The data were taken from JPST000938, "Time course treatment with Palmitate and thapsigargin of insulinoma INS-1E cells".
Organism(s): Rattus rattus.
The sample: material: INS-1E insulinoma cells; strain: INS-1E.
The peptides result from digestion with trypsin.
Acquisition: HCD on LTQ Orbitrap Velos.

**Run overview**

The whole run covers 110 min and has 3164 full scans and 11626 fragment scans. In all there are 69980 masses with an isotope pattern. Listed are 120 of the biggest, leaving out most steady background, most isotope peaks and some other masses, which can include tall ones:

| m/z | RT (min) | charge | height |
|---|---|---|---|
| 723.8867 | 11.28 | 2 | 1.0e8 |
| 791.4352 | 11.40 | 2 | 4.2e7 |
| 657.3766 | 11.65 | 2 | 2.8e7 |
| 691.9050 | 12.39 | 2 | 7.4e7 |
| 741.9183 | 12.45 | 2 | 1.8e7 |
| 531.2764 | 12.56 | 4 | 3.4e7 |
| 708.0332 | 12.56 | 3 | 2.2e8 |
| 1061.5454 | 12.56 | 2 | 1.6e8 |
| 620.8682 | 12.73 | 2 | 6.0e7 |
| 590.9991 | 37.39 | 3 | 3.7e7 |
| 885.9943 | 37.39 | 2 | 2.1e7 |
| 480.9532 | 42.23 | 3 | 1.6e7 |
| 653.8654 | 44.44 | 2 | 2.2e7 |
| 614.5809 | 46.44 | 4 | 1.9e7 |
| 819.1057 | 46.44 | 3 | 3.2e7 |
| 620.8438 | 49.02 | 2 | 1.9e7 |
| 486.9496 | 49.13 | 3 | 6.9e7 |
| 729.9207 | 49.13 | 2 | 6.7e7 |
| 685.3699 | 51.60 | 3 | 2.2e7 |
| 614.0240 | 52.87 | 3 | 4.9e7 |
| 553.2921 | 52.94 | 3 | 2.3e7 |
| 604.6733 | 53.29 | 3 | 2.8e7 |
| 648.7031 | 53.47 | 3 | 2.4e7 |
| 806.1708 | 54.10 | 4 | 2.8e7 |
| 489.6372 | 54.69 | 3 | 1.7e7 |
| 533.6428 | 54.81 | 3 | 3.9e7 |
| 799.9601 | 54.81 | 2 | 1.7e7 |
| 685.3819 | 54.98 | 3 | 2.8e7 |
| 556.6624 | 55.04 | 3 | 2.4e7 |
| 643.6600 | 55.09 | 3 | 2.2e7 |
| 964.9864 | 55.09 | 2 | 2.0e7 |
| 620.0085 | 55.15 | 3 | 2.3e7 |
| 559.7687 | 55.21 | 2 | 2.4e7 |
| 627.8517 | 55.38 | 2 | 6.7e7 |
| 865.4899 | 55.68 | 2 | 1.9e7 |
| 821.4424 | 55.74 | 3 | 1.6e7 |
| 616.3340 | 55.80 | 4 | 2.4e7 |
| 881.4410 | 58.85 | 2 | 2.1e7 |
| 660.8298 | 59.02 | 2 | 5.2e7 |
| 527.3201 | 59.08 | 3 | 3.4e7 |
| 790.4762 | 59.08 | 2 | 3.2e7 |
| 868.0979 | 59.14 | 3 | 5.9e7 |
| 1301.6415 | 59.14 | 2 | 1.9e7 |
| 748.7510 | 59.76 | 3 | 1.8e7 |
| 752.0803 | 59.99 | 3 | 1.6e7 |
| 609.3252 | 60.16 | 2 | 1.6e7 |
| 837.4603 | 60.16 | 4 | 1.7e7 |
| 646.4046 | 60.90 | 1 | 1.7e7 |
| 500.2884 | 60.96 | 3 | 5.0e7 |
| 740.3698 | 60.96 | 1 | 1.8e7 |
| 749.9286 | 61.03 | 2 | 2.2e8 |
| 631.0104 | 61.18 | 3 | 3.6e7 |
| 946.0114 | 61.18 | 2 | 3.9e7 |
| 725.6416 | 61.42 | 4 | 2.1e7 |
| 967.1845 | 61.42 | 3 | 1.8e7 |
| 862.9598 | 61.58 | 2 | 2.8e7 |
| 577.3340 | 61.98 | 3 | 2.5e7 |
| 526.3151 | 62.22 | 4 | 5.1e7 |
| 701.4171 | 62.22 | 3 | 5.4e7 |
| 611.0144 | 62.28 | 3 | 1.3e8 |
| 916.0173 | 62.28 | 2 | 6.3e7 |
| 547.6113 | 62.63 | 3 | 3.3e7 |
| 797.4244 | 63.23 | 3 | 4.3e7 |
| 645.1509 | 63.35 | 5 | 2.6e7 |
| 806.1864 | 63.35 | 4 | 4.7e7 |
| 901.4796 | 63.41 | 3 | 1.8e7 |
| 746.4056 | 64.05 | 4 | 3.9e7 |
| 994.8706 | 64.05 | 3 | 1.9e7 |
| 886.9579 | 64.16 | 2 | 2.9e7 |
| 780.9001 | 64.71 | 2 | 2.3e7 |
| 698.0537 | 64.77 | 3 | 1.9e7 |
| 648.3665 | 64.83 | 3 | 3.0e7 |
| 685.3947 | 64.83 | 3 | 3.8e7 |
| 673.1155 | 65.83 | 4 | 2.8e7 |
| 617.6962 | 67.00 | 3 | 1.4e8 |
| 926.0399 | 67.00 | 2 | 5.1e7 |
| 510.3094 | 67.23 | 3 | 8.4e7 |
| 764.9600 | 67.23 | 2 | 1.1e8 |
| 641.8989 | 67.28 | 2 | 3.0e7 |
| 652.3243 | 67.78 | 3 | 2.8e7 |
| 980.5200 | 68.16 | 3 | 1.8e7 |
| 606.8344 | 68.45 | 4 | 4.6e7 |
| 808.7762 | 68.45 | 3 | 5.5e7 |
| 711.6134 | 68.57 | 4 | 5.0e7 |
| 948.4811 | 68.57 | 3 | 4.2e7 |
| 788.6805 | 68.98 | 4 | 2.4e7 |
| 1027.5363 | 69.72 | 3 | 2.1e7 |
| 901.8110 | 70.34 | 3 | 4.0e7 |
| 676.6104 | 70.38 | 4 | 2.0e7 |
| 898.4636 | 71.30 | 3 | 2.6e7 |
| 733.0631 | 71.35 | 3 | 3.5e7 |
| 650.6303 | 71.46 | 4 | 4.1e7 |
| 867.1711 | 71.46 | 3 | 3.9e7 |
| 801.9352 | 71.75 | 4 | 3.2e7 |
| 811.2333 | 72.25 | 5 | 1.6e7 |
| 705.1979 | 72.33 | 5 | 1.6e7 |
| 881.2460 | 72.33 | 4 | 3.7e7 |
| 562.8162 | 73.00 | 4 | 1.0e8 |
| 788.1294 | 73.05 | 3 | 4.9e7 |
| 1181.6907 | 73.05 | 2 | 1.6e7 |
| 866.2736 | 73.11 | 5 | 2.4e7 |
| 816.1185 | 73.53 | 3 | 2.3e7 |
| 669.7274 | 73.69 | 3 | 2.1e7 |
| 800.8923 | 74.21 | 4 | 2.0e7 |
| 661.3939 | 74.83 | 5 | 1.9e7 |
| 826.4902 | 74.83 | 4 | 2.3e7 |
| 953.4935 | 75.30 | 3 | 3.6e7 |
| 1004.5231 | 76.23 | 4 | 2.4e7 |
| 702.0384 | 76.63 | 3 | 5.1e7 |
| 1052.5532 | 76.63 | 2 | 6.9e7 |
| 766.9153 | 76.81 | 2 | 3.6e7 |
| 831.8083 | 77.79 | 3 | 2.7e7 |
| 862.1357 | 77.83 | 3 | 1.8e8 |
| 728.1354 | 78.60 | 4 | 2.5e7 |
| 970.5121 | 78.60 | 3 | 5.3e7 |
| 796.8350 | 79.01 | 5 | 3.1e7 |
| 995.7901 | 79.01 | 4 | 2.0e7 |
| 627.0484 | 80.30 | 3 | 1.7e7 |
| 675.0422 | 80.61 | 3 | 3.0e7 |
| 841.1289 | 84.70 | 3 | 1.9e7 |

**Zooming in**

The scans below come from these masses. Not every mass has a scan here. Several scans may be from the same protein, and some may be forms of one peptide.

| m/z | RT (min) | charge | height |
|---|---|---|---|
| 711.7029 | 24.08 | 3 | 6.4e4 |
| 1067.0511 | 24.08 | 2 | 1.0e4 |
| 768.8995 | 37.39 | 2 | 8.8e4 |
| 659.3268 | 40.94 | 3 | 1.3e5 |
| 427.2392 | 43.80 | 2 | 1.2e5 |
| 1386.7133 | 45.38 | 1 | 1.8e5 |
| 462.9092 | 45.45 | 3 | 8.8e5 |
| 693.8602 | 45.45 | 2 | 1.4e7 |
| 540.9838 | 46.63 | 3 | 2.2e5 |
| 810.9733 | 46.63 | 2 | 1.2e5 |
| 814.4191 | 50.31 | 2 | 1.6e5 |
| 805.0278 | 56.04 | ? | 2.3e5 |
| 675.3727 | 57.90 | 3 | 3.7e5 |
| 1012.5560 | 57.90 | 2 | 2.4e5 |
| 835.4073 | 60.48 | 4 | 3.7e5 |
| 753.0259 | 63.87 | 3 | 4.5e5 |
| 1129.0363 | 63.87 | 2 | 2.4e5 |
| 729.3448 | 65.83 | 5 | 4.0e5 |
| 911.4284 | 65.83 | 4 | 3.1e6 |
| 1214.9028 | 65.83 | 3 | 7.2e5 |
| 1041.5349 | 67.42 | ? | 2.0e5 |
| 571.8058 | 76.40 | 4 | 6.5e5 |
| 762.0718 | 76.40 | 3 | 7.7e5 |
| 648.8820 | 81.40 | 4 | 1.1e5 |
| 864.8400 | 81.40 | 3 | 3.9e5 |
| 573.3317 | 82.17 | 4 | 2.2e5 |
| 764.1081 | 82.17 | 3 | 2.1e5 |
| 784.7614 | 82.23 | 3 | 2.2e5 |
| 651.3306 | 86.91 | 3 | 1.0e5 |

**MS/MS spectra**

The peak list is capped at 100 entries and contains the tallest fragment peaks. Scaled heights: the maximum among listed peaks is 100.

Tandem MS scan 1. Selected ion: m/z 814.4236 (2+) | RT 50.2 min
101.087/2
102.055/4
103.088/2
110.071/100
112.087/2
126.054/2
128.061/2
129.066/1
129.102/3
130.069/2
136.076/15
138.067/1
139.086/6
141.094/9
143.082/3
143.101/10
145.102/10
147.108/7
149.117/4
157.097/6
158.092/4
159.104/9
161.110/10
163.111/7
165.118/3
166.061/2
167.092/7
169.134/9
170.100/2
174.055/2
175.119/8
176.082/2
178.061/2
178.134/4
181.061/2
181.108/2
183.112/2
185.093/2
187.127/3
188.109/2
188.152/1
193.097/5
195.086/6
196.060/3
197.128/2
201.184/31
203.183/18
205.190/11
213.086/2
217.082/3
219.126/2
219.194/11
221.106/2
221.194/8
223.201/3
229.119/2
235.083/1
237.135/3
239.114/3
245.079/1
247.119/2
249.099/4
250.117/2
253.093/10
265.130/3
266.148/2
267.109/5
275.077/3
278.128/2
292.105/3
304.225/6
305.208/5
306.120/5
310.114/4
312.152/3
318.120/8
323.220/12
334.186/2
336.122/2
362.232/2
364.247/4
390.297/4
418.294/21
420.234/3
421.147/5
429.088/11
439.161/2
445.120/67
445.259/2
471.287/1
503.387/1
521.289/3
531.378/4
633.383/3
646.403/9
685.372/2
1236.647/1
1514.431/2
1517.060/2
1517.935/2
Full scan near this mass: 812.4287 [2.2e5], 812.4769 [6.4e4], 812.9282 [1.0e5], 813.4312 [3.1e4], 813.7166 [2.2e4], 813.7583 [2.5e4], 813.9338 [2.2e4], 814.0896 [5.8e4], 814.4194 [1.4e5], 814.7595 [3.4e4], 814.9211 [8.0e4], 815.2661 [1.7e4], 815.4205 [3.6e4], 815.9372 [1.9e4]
Labelled peaks: none
Peptide candidates: not identified

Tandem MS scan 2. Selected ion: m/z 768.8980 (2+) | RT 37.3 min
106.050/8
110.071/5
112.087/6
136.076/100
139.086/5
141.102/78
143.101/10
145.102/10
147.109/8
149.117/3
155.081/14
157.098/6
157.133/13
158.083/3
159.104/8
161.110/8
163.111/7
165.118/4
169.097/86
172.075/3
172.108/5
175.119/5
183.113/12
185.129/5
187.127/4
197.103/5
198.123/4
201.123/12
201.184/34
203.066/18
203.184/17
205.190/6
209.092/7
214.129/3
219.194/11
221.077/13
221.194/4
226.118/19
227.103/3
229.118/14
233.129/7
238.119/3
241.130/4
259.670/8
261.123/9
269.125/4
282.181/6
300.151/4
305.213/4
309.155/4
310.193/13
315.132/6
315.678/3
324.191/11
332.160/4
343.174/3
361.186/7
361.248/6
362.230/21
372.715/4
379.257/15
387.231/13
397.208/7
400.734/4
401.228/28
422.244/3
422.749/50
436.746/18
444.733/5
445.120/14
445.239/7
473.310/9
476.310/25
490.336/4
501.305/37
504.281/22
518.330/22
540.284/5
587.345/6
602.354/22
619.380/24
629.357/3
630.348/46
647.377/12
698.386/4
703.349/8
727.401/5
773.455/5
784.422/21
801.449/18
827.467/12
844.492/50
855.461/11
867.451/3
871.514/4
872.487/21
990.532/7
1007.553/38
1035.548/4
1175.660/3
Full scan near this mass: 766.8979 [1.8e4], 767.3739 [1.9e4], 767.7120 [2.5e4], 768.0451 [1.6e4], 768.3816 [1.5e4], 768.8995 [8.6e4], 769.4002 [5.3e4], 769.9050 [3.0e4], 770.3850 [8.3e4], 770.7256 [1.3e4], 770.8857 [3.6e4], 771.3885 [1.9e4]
Labelled peaks: none
Peptide candidates: unknown

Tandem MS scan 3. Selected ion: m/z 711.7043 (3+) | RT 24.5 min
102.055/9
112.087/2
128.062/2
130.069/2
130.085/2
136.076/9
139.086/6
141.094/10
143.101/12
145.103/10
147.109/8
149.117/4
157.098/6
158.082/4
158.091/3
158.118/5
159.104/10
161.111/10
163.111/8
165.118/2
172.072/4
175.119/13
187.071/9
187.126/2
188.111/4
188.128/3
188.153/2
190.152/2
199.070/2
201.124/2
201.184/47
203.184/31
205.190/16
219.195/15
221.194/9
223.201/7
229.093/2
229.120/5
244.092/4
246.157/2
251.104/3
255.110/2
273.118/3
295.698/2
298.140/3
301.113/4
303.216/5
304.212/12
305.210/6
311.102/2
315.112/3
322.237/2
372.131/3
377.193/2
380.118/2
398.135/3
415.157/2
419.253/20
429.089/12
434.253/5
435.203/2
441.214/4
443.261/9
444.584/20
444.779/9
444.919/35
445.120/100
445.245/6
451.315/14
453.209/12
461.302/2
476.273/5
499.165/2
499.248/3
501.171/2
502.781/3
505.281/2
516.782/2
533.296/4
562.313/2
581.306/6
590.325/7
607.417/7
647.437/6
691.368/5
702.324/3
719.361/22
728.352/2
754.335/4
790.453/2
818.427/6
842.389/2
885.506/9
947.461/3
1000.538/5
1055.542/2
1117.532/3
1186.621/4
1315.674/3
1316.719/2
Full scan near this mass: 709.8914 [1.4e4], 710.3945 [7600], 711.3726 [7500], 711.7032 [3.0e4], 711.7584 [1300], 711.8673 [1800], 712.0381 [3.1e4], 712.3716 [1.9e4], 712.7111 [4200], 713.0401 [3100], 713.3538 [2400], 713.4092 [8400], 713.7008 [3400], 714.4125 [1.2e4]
Labelled peaks: 451.315 y1, 607.417 y2, 304.212 y2++, 885.506 y4, 443.261 y4++, 1000.538 y5, 1186.621 y7, 1315.674 y8, 419.253 b1, 476.273 b2, 533.296 b3, 590.325 b4, 719.361 b5, 818.427 b6, 947.461 b7, 295.698 y2-NH3++, 434.253 y4-H2O++, 691.368 a5, 172.072 internal-GGG, 244.092 internal-GGE, 301.113 internal-GGGE, 435.203 internal-YDR, 102.055 imm E, 112.087 imm R-NH3, 136.076 imm Y, 305.210 cleaved tag
Peptide candidates:
#1 [+304.2054]-NGGGEVESVDYDRK[+304.2054]: 99%

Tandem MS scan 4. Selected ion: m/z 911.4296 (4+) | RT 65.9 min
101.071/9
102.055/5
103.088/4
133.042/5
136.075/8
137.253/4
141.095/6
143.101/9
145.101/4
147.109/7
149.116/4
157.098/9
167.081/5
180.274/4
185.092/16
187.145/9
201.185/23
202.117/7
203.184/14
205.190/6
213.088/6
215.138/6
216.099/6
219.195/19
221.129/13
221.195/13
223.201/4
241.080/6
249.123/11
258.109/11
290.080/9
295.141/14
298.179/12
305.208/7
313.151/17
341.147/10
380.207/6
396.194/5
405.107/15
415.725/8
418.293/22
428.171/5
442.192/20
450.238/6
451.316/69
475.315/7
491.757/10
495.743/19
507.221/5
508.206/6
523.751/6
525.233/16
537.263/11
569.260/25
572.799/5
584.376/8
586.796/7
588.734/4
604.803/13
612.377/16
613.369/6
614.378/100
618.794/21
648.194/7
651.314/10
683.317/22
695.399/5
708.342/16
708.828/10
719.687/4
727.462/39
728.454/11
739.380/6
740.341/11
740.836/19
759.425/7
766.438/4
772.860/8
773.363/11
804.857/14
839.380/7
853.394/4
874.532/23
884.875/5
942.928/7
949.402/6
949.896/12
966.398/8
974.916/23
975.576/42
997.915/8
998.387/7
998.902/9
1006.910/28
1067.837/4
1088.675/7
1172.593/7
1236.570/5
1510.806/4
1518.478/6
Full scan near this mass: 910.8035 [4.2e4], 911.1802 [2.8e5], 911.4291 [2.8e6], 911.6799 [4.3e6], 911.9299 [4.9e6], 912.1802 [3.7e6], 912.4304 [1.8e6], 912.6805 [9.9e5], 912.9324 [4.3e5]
Labelled peaks: 451.316 y1, 614.378 y2, 727.462 y3, 874.532 y4, 975.576 y5, 1088.675 y6, 418.293 b1, 475.315 b2, 612.377 b3, 759.425 b4, 380.207 b4++, 415.725 b5++, 495.743 b6++, 569.260 b7++, 1236.570 b8, 618.794 b8++, 683.317 b9++, 740.341 b10++, 804.857 b11++, 884.875 b12++, 949.402 b13++, 1006.910 b14++, 1172.593 b8-CH4SO, 997.915 b14-H2O++, 998.387 b14-NH3++, 584.376 a3, 157.098 internal-PS-CO, 167.081 internal-PS-H2O, 185.092 internal-PS, 187.145 internal-TI-CO, 213.088 internal-DP, 215.138 internal-TI, 216.099 internal-SQ, 221.129 internal-TF-CO, 249.123 internal-TF, 258.109 internal-QE, 290.080 internal-EC[+57.0215], 295.141 internal-PSQ-H2O, 313.151 internal-PSQ, 405.107 internal-C[+57.0215]ED, 428.171 internal-DPSQ, 442.192 internal-PSQE, 101.071 imm Q, 102.055 imm E, 133.042 imm C(cam), 136.075 imm Y, 305.208 cleaved tag, 613.369 b3 isotope, 728.454 y3 isotope, 740.836 b10++ isotope, 949.896 b13++ isotope, 998.902 b14-NH3++ isotope
Peptide candidates:
#1 [+304.2054]-LGHM[+15.9949]AC[+57.0215]M[+15.9949]VENEC[+57.0215]EDPSQETITFLYK[+304.2054]: 99%

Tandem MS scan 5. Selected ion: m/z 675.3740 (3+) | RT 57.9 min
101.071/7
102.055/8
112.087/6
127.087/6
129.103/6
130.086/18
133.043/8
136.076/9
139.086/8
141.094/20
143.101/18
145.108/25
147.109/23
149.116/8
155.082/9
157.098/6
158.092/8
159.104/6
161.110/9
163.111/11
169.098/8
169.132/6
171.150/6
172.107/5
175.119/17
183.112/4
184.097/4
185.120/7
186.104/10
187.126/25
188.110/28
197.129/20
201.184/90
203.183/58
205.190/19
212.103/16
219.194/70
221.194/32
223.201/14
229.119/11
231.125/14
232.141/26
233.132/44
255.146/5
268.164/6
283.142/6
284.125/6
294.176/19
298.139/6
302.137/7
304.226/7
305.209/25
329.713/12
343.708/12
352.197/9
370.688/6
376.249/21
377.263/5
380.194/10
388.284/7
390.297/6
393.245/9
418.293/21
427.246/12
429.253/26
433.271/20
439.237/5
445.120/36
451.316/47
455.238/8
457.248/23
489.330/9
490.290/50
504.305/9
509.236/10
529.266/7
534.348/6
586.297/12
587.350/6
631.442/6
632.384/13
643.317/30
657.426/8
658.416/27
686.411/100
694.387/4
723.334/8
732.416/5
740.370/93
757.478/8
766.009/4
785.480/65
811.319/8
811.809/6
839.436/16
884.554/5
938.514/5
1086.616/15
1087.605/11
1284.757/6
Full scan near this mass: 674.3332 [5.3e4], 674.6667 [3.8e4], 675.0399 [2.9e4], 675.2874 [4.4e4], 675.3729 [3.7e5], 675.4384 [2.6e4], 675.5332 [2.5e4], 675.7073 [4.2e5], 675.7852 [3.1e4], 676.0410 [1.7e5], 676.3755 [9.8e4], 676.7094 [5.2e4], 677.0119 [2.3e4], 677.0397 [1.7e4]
Labelled peaks: 175.119 y1, 232.141 y2, 529.266 y5, 586.297 y6, 643.317 y7, 740.370 y8, 370.688 y8++, 839.436 y9, 938.514 y10, 376.249 b1, 433.271 b2, 490.290 b3, 587.350 b4, 686.411 b5, 785.480 b6, 884.554 b7, 1086.616 b9, 1284.757 b11, 158.092 y1-NH3, 723.334 y8-NH3, 658.416 a5, 757.478 a6, 212.103 internal-GGP, 283.142 internal-GGPA, 284.125 internal-VSD-H2O, 298.139 internal-PAE, 302.137 internal-VSD, 380.194 internal-PGGPA, 509.236 internal-PGGPAE, 102.055 imm E, 112.087 imm R-NH3, 305.209 cleaved tag, 1087.605 b9 isotope
Peptide candidates:
#1 [+304.2054]-AGGPVVVSDVVPGGPAEGR: 99%

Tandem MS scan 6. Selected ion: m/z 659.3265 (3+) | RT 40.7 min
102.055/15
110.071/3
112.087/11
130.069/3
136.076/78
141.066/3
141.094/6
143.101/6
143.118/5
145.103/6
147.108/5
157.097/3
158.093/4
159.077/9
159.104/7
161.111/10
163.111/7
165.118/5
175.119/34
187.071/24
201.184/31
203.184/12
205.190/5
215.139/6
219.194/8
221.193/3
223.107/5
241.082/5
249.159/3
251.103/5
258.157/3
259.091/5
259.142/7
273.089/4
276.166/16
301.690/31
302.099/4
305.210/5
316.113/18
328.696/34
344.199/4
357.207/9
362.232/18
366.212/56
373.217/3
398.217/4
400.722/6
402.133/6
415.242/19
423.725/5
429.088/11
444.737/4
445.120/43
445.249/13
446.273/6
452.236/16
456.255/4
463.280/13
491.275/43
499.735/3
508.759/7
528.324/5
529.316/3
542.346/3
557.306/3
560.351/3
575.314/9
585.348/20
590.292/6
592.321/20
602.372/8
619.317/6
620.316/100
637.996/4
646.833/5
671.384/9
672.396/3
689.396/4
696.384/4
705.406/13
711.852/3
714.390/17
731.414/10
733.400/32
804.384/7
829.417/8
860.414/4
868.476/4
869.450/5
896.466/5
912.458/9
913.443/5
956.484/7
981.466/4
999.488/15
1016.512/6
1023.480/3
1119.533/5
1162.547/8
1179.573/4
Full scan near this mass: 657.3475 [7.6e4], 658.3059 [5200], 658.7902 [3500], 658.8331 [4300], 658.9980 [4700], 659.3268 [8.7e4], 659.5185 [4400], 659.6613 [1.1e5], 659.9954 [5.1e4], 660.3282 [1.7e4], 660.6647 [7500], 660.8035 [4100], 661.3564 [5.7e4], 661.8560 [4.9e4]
Labelled peaks: 175.119 y1, 276.166 y2, 602.372 y5, 301.690 y5++, 731.414 y6, 366.212 y6++, 423.725 y7++, 362.232 b1, 491.275 b2, 620.316 b3, 733.400 b4, 896.466 b5, 158.093 y1-NH3, 258.157 y2-H2O, 259.142 y2-NH3, 415.242 y3-NH3, 528.324 y4-NH3, 585.348 y5-NH3, 714.390 y6-NH3, 357.207 y6-H2O++, 829.417 y7-NH3, 1016.512 y9-CH4SO, 1179.573 y10-CH4SO, 463.280 a2, 592.321 a3, 705.406 a4, 868.476 a5, 637.996 precursor-CH4SO+++, 159.077 internal-EG-CO, 187.071 internal-EG, 223.107 internal-YS-CO, 241.082 internal-EE-H2O, 251.103 internal-YS, 259.091 internal-EE, 302.099 internal-DEG, 456.255 internal-EGIR, 102.055 imm E, 112.087 imm R-NH3, 136.076 imm Y, 305.210 cleaved tag
Peptide candidates:
#1 [+304.2054]-GEEIYSM[+15.9949]DEGIRTR: 99%

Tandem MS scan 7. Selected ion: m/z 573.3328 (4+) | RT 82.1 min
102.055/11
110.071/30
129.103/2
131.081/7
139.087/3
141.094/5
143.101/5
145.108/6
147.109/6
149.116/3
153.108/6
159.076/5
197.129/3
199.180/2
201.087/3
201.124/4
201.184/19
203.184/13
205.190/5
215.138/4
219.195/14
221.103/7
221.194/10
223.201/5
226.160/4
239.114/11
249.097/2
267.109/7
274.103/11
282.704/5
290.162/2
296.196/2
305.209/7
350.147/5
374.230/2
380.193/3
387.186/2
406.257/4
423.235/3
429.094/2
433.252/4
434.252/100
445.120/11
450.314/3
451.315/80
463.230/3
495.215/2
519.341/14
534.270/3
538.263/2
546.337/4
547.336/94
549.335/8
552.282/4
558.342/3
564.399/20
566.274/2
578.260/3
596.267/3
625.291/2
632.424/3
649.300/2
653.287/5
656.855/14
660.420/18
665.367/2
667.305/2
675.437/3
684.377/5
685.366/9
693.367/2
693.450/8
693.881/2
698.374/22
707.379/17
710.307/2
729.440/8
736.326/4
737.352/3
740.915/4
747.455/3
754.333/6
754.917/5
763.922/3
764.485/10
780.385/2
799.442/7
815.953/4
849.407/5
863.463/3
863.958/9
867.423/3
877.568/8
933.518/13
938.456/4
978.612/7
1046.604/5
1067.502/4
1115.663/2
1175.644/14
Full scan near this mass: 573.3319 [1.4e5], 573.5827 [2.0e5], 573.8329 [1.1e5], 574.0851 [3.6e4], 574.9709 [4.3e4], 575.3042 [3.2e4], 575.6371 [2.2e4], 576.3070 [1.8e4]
Labelled peaks: 451.315 y1, 226.160 y1++, 564.399 y2, 282.704 y2++, 693.450 y3, 764.485 y4, 877.568 y5, 978.612 y6, 1115.663 y7, 558.342 y7++, 815.953 y12++, 434.252 b1, 547.336 b2, 660.420 b3, 747.455 b4, 933.518 b6, 1046.604 b7, 1175.644 b8, 656.855 b9++, 707.379 b10++, 763.922 b11++, 799.442 b12++, 863.958 b13++, 675.437 y3-H2O, 374.230 y4-NH3++, 549.335 y7-H2O++, 729.440 b4-H2O, 698.374 b10-H2O++, 754.917 b11-H2O++, 406.257 a1, 519.341 a2, 632.424 a3, 131.081 internal-SA-CO, 159.076 internal-SA, 197.129 internal-TL-H2O, 201.087 internal-AE, 201.124 internal-IS, 215.138 internal-TL, 221.103 internal-HT-H2O, 239.114 internal-HT, 249.097 internal-EH-H2O, 267.109 internal-EH, 274.103 internal-SAD, 380.193 internal-LEH, 387.186 internal-ISAD, 423.235 internal-HTLA, 495.215 internal-DLEH, 102.055 imm E, 110.071 imm H, 305.209 cleaved tag
Peptide candidates:
#1 [+304.2054]-ELISADLEHTLAELK[+304.2054]: 99%

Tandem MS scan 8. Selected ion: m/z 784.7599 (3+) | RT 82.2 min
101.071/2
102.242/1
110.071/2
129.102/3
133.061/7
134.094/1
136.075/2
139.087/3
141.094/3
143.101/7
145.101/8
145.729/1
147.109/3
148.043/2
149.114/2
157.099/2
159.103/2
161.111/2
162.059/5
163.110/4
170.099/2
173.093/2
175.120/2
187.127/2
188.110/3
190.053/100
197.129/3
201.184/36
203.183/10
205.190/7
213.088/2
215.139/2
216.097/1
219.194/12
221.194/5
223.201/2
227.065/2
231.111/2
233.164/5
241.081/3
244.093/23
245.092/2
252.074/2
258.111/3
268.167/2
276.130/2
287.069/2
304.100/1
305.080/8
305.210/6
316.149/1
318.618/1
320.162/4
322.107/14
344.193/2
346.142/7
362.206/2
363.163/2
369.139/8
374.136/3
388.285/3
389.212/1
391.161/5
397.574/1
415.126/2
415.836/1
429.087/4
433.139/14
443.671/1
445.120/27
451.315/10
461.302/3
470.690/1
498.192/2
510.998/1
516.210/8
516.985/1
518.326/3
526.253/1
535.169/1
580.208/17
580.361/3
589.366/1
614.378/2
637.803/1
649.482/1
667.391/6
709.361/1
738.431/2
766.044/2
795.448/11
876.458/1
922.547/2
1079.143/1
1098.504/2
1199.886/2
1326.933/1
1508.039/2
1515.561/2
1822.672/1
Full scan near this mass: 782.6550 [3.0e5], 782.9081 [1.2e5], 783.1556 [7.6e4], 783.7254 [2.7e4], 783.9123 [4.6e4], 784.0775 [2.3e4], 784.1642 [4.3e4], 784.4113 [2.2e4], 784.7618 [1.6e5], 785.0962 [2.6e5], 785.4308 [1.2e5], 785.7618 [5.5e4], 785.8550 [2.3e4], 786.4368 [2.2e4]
Labelled peaks: 451.315 y1, 580.361 y2, 667.391 y3, 738.431 y4, 795.448 y5, 614.378 y6++, 190.053 b1, 305.080 b2, 433.139 b3, 580.208 b4, 241.081 b2-CH4SO, 287.069 b2-H2O, 369.139 b3-CH4SO, 415.126 b3-H2O, 516.210 b4-CH4SO, 162.059 a1, 216.097 internal-GAS, 320.162 internal-TAF, 344.193 internal-FIT-H2O, 362.206 internal-FIT, 389.212 internal-QFI, 391.161 internal-DQF, 101.071 imm Q, 305.210 cleaved tag
Peptide candidates:
#1 [+42.0106]-M[+15.9949]DQFITAFLK[+304.2054]GASEK[+304.2054]: 99%

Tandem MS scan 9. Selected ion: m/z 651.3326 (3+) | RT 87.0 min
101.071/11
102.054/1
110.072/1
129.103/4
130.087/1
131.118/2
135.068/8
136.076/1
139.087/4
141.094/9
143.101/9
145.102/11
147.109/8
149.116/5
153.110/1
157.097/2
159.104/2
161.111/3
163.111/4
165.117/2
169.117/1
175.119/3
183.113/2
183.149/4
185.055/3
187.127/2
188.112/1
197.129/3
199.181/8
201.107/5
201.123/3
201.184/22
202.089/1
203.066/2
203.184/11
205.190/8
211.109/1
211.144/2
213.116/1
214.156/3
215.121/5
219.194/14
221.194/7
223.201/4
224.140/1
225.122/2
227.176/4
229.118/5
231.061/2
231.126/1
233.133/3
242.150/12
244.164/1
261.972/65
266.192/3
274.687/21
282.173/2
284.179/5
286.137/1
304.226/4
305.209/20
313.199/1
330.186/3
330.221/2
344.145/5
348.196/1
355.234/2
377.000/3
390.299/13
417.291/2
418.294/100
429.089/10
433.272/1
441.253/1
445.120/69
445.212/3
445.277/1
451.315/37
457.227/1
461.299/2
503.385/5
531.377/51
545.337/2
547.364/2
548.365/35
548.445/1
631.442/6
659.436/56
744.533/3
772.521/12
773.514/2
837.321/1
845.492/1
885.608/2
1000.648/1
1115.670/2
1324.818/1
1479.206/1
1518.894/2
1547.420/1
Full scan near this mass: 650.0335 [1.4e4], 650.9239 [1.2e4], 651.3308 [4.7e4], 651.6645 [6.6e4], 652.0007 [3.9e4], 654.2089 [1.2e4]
Labelled peaks: none
Peptide candidates: not identified

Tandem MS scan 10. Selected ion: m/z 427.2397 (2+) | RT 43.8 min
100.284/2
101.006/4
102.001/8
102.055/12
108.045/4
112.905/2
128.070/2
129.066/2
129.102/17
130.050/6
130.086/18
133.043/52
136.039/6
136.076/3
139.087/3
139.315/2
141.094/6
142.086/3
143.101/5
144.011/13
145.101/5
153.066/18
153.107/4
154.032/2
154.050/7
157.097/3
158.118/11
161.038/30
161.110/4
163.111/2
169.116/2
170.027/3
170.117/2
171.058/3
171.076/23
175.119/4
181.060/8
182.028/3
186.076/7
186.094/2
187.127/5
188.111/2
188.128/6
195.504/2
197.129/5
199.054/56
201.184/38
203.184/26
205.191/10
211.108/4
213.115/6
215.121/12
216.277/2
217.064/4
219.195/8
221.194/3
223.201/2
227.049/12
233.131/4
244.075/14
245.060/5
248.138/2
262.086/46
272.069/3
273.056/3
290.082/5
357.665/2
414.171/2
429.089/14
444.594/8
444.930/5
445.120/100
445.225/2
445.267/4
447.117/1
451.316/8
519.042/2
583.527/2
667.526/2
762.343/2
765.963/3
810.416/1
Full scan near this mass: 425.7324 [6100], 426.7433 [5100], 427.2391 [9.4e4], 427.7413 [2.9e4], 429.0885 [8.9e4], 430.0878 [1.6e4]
Labelled peaks: none
Peptide candidates: no confident match

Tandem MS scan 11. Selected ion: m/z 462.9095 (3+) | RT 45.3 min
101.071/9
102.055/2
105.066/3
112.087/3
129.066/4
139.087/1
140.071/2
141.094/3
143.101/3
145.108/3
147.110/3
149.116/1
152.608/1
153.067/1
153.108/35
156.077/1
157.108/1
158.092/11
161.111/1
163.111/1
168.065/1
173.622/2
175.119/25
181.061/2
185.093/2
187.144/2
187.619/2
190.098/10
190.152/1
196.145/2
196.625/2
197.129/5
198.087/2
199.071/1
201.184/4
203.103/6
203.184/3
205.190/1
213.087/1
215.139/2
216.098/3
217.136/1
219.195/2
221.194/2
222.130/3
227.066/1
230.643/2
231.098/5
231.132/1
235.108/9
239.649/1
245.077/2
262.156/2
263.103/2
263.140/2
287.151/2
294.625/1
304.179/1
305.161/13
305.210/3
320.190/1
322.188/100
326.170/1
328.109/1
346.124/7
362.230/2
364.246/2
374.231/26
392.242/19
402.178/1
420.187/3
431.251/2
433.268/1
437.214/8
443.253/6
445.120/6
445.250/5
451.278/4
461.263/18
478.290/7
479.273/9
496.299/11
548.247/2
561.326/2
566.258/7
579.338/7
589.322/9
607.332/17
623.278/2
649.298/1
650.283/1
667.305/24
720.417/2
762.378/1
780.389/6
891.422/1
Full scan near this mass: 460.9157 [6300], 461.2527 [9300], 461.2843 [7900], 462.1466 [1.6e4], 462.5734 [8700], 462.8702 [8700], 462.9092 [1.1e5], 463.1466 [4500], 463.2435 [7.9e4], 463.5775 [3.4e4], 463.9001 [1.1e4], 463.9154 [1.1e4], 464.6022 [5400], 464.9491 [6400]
Labelled peaks: 175.119 y1, 322.188 y2, 437.214 y3, 566.258 y4, 667.305 y5, 780.389 y6, 392.242 b1, 479.273 b2, 607.332 b3, 720.417 b4, 157.108 y1-H2O, 158.092 y1-NH3, 304.179 y2-H2O, 305.161 y2-NH3, 420.187 y3-NH3, 548.247 y4-H2O, 649.298 y5-H2O, 650.283 y5-NH3, 762.378 y6-H2O, 891.422 y7-NH3, 461.263 b2-H2O, 589.322 b3-H2O, 364.246 a1, 451.278 a2, 579.338 a3, 187.144 internal-IT-CO, 197.129 internal-IT-H2O, 198.087 internal-SQ-H2O, 203.103 internal-TE-CO, 213.087 internal-TE-H2O, 215.139 internal-IT, 216.098 internal-SQ, 227.066 internal-ED-H2O, 231.098 internal-TE, 235.108 internal-DF-CO, 245.077 internal-ED, 263.103 internal-DF, 328.109 internal-TED-H2O, 346.124 internal-TED, 101.071 imm Q, 102.055 imm E, 112.087 imm R-NH3, 305.210 cleaved tag
Peptide candidates:
#1 [+304.2054]-SSQITEDFR: 99%

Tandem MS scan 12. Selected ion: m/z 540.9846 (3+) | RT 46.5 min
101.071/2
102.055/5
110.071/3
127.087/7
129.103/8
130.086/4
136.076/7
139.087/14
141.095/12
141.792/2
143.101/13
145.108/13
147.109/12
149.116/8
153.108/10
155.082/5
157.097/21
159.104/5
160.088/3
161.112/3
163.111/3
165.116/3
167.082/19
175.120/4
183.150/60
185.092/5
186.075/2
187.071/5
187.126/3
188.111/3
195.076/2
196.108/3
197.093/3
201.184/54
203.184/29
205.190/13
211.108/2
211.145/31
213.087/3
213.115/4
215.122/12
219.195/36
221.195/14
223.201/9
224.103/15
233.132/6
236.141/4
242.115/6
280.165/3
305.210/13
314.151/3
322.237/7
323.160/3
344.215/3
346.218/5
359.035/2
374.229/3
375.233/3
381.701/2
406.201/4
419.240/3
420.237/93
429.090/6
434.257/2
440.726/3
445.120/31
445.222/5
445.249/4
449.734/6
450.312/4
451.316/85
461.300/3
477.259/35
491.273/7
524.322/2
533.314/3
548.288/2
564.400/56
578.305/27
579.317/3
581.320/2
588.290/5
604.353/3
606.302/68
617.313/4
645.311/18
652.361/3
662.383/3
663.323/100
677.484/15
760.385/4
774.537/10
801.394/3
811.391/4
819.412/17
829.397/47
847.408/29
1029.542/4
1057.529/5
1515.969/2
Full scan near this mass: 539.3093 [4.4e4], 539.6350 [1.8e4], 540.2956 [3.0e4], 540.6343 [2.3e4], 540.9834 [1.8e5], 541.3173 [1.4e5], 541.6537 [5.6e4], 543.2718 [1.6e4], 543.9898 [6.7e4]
Labelled peaks: 451.316 y1, 564.400 y2, 677.484 y3, 774.537 y4, 420.237 b1, 477.259 b2, 606.302 b3, 663.323 b4, 847.408 b6, 588.290 b3-H2O, 645.311 b4-H2O, 829.397 b6-H2O, 578.305 a3, 819.412 a6, 127.087 internal-GP-CO, 155.082 internal-GP, 157.097 internal-PS-CO, 167.082 internal-PS-H2O, 183.150 internal-PL-CO, 185.092 internal-PS, 187.071 internal-GE, 211.145 internal-PL, 224.103 internal-GPS-H2O, 242.115 internal-GPS, 102.055 imm E, 305.210 cleaved tag, 579.317 a3 isotope
Peptide candidates:
#1 [+304.2054]-DGEGPSPLLK[+304.2054]: 99%

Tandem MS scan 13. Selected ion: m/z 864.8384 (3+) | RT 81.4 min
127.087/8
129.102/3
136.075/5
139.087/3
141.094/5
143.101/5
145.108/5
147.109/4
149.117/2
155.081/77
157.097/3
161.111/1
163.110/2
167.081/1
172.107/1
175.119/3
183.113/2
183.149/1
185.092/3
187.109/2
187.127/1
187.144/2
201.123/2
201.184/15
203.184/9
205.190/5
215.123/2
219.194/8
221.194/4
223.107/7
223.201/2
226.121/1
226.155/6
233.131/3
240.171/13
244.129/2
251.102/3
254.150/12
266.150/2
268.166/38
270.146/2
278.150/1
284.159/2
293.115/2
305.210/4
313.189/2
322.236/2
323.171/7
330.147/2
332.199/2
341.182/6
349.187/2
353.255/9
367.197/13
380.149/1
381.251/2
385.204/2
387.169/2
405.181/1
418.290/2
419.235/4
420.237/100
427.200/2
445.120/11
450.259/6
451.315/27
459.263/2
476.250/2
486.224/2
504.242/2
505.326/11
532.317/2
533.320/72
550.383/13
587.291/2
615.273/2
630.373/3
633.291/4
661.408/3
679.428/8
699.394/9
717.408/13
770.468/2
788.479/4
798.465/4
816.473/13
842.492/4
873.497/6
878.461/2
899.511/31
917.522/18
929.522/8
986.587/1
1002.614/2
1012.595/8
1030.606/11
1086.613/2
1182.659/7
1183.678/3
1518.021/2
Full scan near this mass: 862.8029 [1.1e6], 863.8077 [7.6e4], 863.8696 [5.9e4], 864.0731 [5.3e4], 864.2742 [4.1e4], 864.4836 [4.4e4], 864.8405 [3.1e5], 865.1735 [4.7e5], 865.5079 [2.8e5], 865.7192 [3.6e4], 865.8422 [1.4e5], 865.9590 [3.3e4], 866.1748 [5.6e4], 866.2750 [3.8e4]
Labelled peaks: 451.315 y1, 550.383 y2, 679.428 y3, 842.492 y4, 929.522 y5, 1182.659 y8, 420.237 b1, 533.320 b2, 630.373 b3, 717.408 b4, 816.473 b5, 917.522 b6, 1030.606 b7, 661.408 y3-H2O, 699.394 b4-H2O, 798.465 b5-H2O, 899.511 b6-H2O, 1012.595 b7-H2O, 505.326 a2, 788.479 a5, 1002.614 a7, 127.087 internal-PG-CO, 129.102 internal-GV-CO, 155.081 internal-PG, 157.097 internal-GV, 167.081 internal-PS-H2O, 183.113 internal-VT-H2O, 185.092 internal-PS, 187.109 internal-SV, 201.123 internal-VT, 223.107 internal-SY-CO, 226.121 internal-GVS-H2O, 244.129 internal-GVS, 251.102 internal-SY, 254.150 internal-PGV, 266.150 internal-PSV-H2O, 268.166 internal-IPG, 284.159 internal-PSV, 293.115 internal-YE, 341.182 internal-PGVS, 380.149 internal-SYE, 381.251 internal-IPGL, 385.204 internal-PSVT, 504.242 internal-PGVSY, 633.291 internal-PGVSYE, 136.075 imm Y, 305.210 cleaved tag, 1183.678 y8 isotope
Peptide candidates:
#1 [+304.2054]-DIPSVTIPGLIPGVSYEVK[+304.2054]: 99%

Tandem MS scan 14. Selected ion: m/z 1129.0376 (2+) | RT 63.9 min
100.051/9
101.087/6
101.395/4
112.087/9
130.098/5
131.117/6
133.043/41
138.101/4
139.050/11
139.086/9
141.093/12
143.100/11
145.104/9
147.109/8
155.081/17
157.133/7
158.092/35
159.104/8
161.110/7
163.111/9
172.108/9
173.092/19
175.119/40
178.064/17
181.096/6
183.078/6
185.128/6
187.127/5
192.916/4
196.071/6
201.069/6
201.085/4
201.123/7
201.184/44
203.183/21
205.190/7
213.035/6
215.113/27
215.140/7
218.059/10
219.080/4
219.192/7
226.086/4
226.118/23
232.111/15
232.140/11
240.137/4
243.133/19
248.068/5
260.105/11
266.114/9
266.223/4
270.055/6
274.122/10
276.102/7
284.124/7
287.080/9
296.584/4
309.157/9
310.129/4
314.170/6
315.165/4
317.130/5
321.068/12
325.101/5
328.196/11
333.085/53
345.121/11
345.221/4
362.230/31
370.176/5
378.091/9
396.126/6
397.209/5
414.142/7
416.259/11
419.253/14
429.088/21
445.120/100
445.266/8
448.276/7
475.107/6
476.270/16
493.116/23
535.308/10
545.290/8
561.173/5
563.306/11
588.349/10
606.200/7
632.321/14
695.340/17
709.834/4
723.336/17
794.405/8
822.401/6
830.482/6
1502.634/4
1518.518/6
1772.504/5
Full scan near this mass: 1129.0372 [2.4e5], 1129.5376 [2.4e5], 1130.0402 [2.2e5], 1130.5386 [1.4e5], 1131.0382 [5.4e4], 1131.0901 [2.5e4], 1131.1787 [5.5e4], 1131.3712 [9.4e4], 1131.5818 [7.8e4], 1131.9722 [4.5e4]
Labelled peaks: 175.119 y1, 232.140 y2, 345.221 y3, 416.259 y4, 588.349 y6, 830.482 y8, 362.230 b1, 419.253 b2, 476.270 b3, 563.306 b4, 723.336 b5, 822.401 b6, 158.092 y1-NH3, 215.113 y2-NH3, 328.196 y3-NH3, 709.834 y13-NH3++, 545.290 b4-H2O, 448.276 a3, 535.308 a4, 695.340 a5, 794.405 a6, 314.170 internal-LEA, 333.085 internal-C[+57.0215]GD, 378.091 internal-C[+57.0215]C[+57.0215]G, 493.116 internal-C[+57.0215]C[+57.0215]GD, 112.087 imm R-NH3, 133.043 imm C(cam)
Peptide candidates:
#1 [+304.2054]-GGGSC[+57.0215]VLC[+57.0215]C[+57.0215]GDLEATALGR: 99%

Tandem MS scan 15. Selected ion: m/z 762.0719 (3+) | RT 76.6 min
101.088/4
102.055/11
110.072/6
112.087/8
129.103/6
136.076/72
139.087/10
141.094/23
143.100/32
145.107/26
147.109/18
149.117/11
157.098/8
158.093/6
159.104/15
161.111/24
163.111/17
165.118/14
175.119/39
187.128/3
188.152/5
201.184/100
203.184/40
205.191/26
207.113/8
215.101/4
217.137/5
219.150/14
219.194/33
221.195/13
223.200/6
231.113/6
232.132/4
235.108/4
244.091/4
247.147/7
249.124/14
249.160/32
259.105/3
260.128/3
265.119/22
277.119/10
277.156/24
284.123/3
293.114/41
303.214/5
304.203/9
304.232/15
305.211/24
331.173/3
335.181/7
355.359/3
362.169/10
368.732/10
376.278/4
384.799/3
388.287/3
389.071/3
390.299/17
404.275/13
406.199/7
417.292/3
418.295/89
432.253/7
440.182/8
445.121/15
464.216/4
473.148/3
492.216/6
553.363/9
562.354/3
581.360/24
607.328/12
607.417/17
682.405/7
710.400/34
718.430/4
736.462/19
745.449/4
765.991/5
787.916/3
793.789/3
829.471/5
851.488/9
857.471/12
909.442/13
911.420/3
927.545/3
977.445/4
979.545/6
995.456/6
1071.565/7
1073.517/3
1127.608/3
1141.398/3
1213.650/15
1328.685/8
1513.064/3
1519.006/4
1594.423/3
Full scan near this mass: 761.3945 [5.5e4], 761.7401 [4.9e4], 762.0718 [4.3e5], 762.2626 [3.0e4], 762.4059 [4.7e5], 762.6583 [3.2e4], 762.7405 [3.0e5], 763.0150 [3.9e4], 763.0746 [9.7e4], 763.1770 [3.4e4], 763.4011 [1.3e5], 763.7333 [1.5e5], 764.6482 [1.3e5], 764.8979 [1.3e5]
Labelled peaks: 175.119 y1, 607.417 y2, 736.462 y3, 368.732 y3++, 851.488 y4, 979.545 y5, 1213.650 y7, 607.328 y7++, 1328.685 y8, 787.916 y10++, 418.295 b1, 581.360 b2, 710.400 b3, 857.471 b4, 1071.565 b6, 158.093 y1-NH3, 390.299 a1, 553.363 a2, 682.405 a3, 829.471 a4, 362.169 internal-FVD, 440.182 internal-YEF, 102.055 imm E, 112.087 imm R-NH3, 136.076 imm Y, 305.211 cleaved tag
Peptide candidates:
#1 [+304.2054]-LYEFVDSFQDEK[+304.2054]R: 99%

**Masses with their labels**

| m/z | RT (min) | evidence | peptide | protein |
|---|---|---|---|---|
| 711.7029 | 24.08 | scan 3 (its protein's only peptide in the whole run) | [+304.2054]-NGGGEVESVDYDRK[+304.2054] | Nmi (rests on one peptide) |
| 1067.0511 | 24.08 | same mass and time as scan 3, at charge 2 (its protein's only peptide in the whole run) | [+304.2054]-NGGGEVESVDYDRK[+304.2054] | Nmi (rests on one peptide) |
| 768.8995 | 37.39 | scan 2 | unlabelled | - |
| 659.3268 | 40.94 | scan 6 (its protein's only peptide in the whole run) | [+304.2054]-GEEIYSM[+15.9949]DEGIRTR | Ipo9 (rests on one peptide) |
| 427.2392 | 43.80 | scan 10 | unlabelled | - |
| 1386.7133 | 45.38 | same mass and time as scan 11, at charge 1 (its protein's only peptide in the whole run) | [+304.2054]-SSQITEDFR | Fads2 (rests on one peptide) |
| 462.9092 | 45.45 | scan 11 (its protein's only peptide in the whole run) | [+304.2054]-SSQITEDFR | Fads2 (rests on one peptide) |
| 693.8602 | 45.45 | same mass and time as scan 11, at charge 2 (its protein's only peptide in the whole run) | [+304.2054]-SSQITEDFR | Fads2 (rests on one peptide) |
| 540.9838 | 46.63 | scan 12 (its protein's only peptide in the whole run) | [+304.2054]-DGEGPSPLLK[+304.2054] | Alas1 (rests on one peptide) |
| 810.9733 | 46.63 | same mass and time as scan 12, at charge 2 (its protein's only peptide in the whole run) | [+304.2054]-DGEGPSPLLK[+304.2054] | Alas1 (rests on one peptide) |
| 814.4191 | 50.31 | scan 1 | unlabelled | - |
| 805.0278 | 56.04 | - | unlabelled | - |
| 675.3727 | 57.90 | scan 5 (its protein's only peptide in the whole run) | [+304.2054]-AGGPVVVSDVVPGGPAEGR | Tjp3 (rests on one peptide) |
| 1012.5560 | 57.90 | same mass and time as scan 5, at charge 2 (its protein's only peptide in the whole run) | [+304.2054]-AGGPVVVSDVVPGGPAEGR | Tjp3 (rests on one peptide) |
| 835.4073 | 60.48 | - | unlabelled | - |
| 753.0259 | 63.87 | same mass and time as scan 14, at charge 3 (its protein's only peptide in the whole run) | [+304.2054]-GGGSC[+57.0215]VLC[+57.0215]C[+57.0215]GDLEATALGR | Zfp598 (rests on one peptide) |
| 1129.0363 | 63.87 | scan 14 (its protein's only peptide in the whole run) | [+304.2054]-GGGSC[+57.0215]VLC[+57.0215]C[+57.0215]GDLEATALGR | Zfp598 (rests on one peptide) |
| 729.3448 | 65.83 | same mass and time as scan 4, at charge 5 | [+304.2054]-LGHM[+15.9949]AC[+57.0215]M[+15.9949]VENEC[+57.0215]EDPSQETITFLYK[+304.2054] | Msh6 |
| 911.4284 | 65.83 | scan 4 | [+304.2054]-LGHM[+15.9949]AC[+57.0215]M[+15.9949]VENEC[+57.0215]EDPSQETITFLYK[+304.2054] | Msh6 |
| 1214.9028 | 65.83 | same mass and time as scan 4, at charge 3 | [+304.2054]-LGHM[+15.9949]AC[+57.0215]M[+15.9949]VENEC[+57.0215]EDPSQETITFLYK[+304.2054] | Msh6 |
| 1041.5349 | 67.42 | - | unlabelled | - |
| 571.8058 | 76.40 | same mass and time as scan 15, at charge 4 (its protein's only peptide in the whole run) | [+304.2054]-LYEFVDSFQDEK[+304.2054]R | Dnajc22 (rests on one peptide) |
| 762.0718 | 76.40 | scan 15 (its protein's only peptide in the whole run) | [+304.2054]-LYEFVDSFQDEK[+304.2054]R | Dnajc22 (rests on one peptide) |
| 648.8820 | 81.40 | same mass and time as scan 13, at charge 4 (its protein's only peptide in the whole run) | [+304.2054]-DIPSVTIPGLIPGVSYEVK[+304.2054] | Ptprj (rests on one peptide) |
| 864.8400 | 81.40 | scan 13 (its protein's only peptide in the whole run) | [+304.2054]-DIPSVTIPGLIPGVSYEVK[+304.2054] | Ptprj (rests on one peptide) |
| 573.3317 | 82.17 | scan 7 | [+304.2054]-ELISADLEHTLAELK[+304.2054] | Syne1 |
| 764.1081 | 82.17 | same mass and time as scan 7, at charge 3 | [+304.2054]-ELISADLEHTLAELK[+304.2054] | Syne1 |
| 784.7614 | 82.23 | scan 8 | [+42.0106]-M[+15.9949]DQFITAFLK[+304.2054]GASEK[+304.2054] | Ifi47 |
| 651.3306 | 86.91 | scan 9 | unlabelled | - |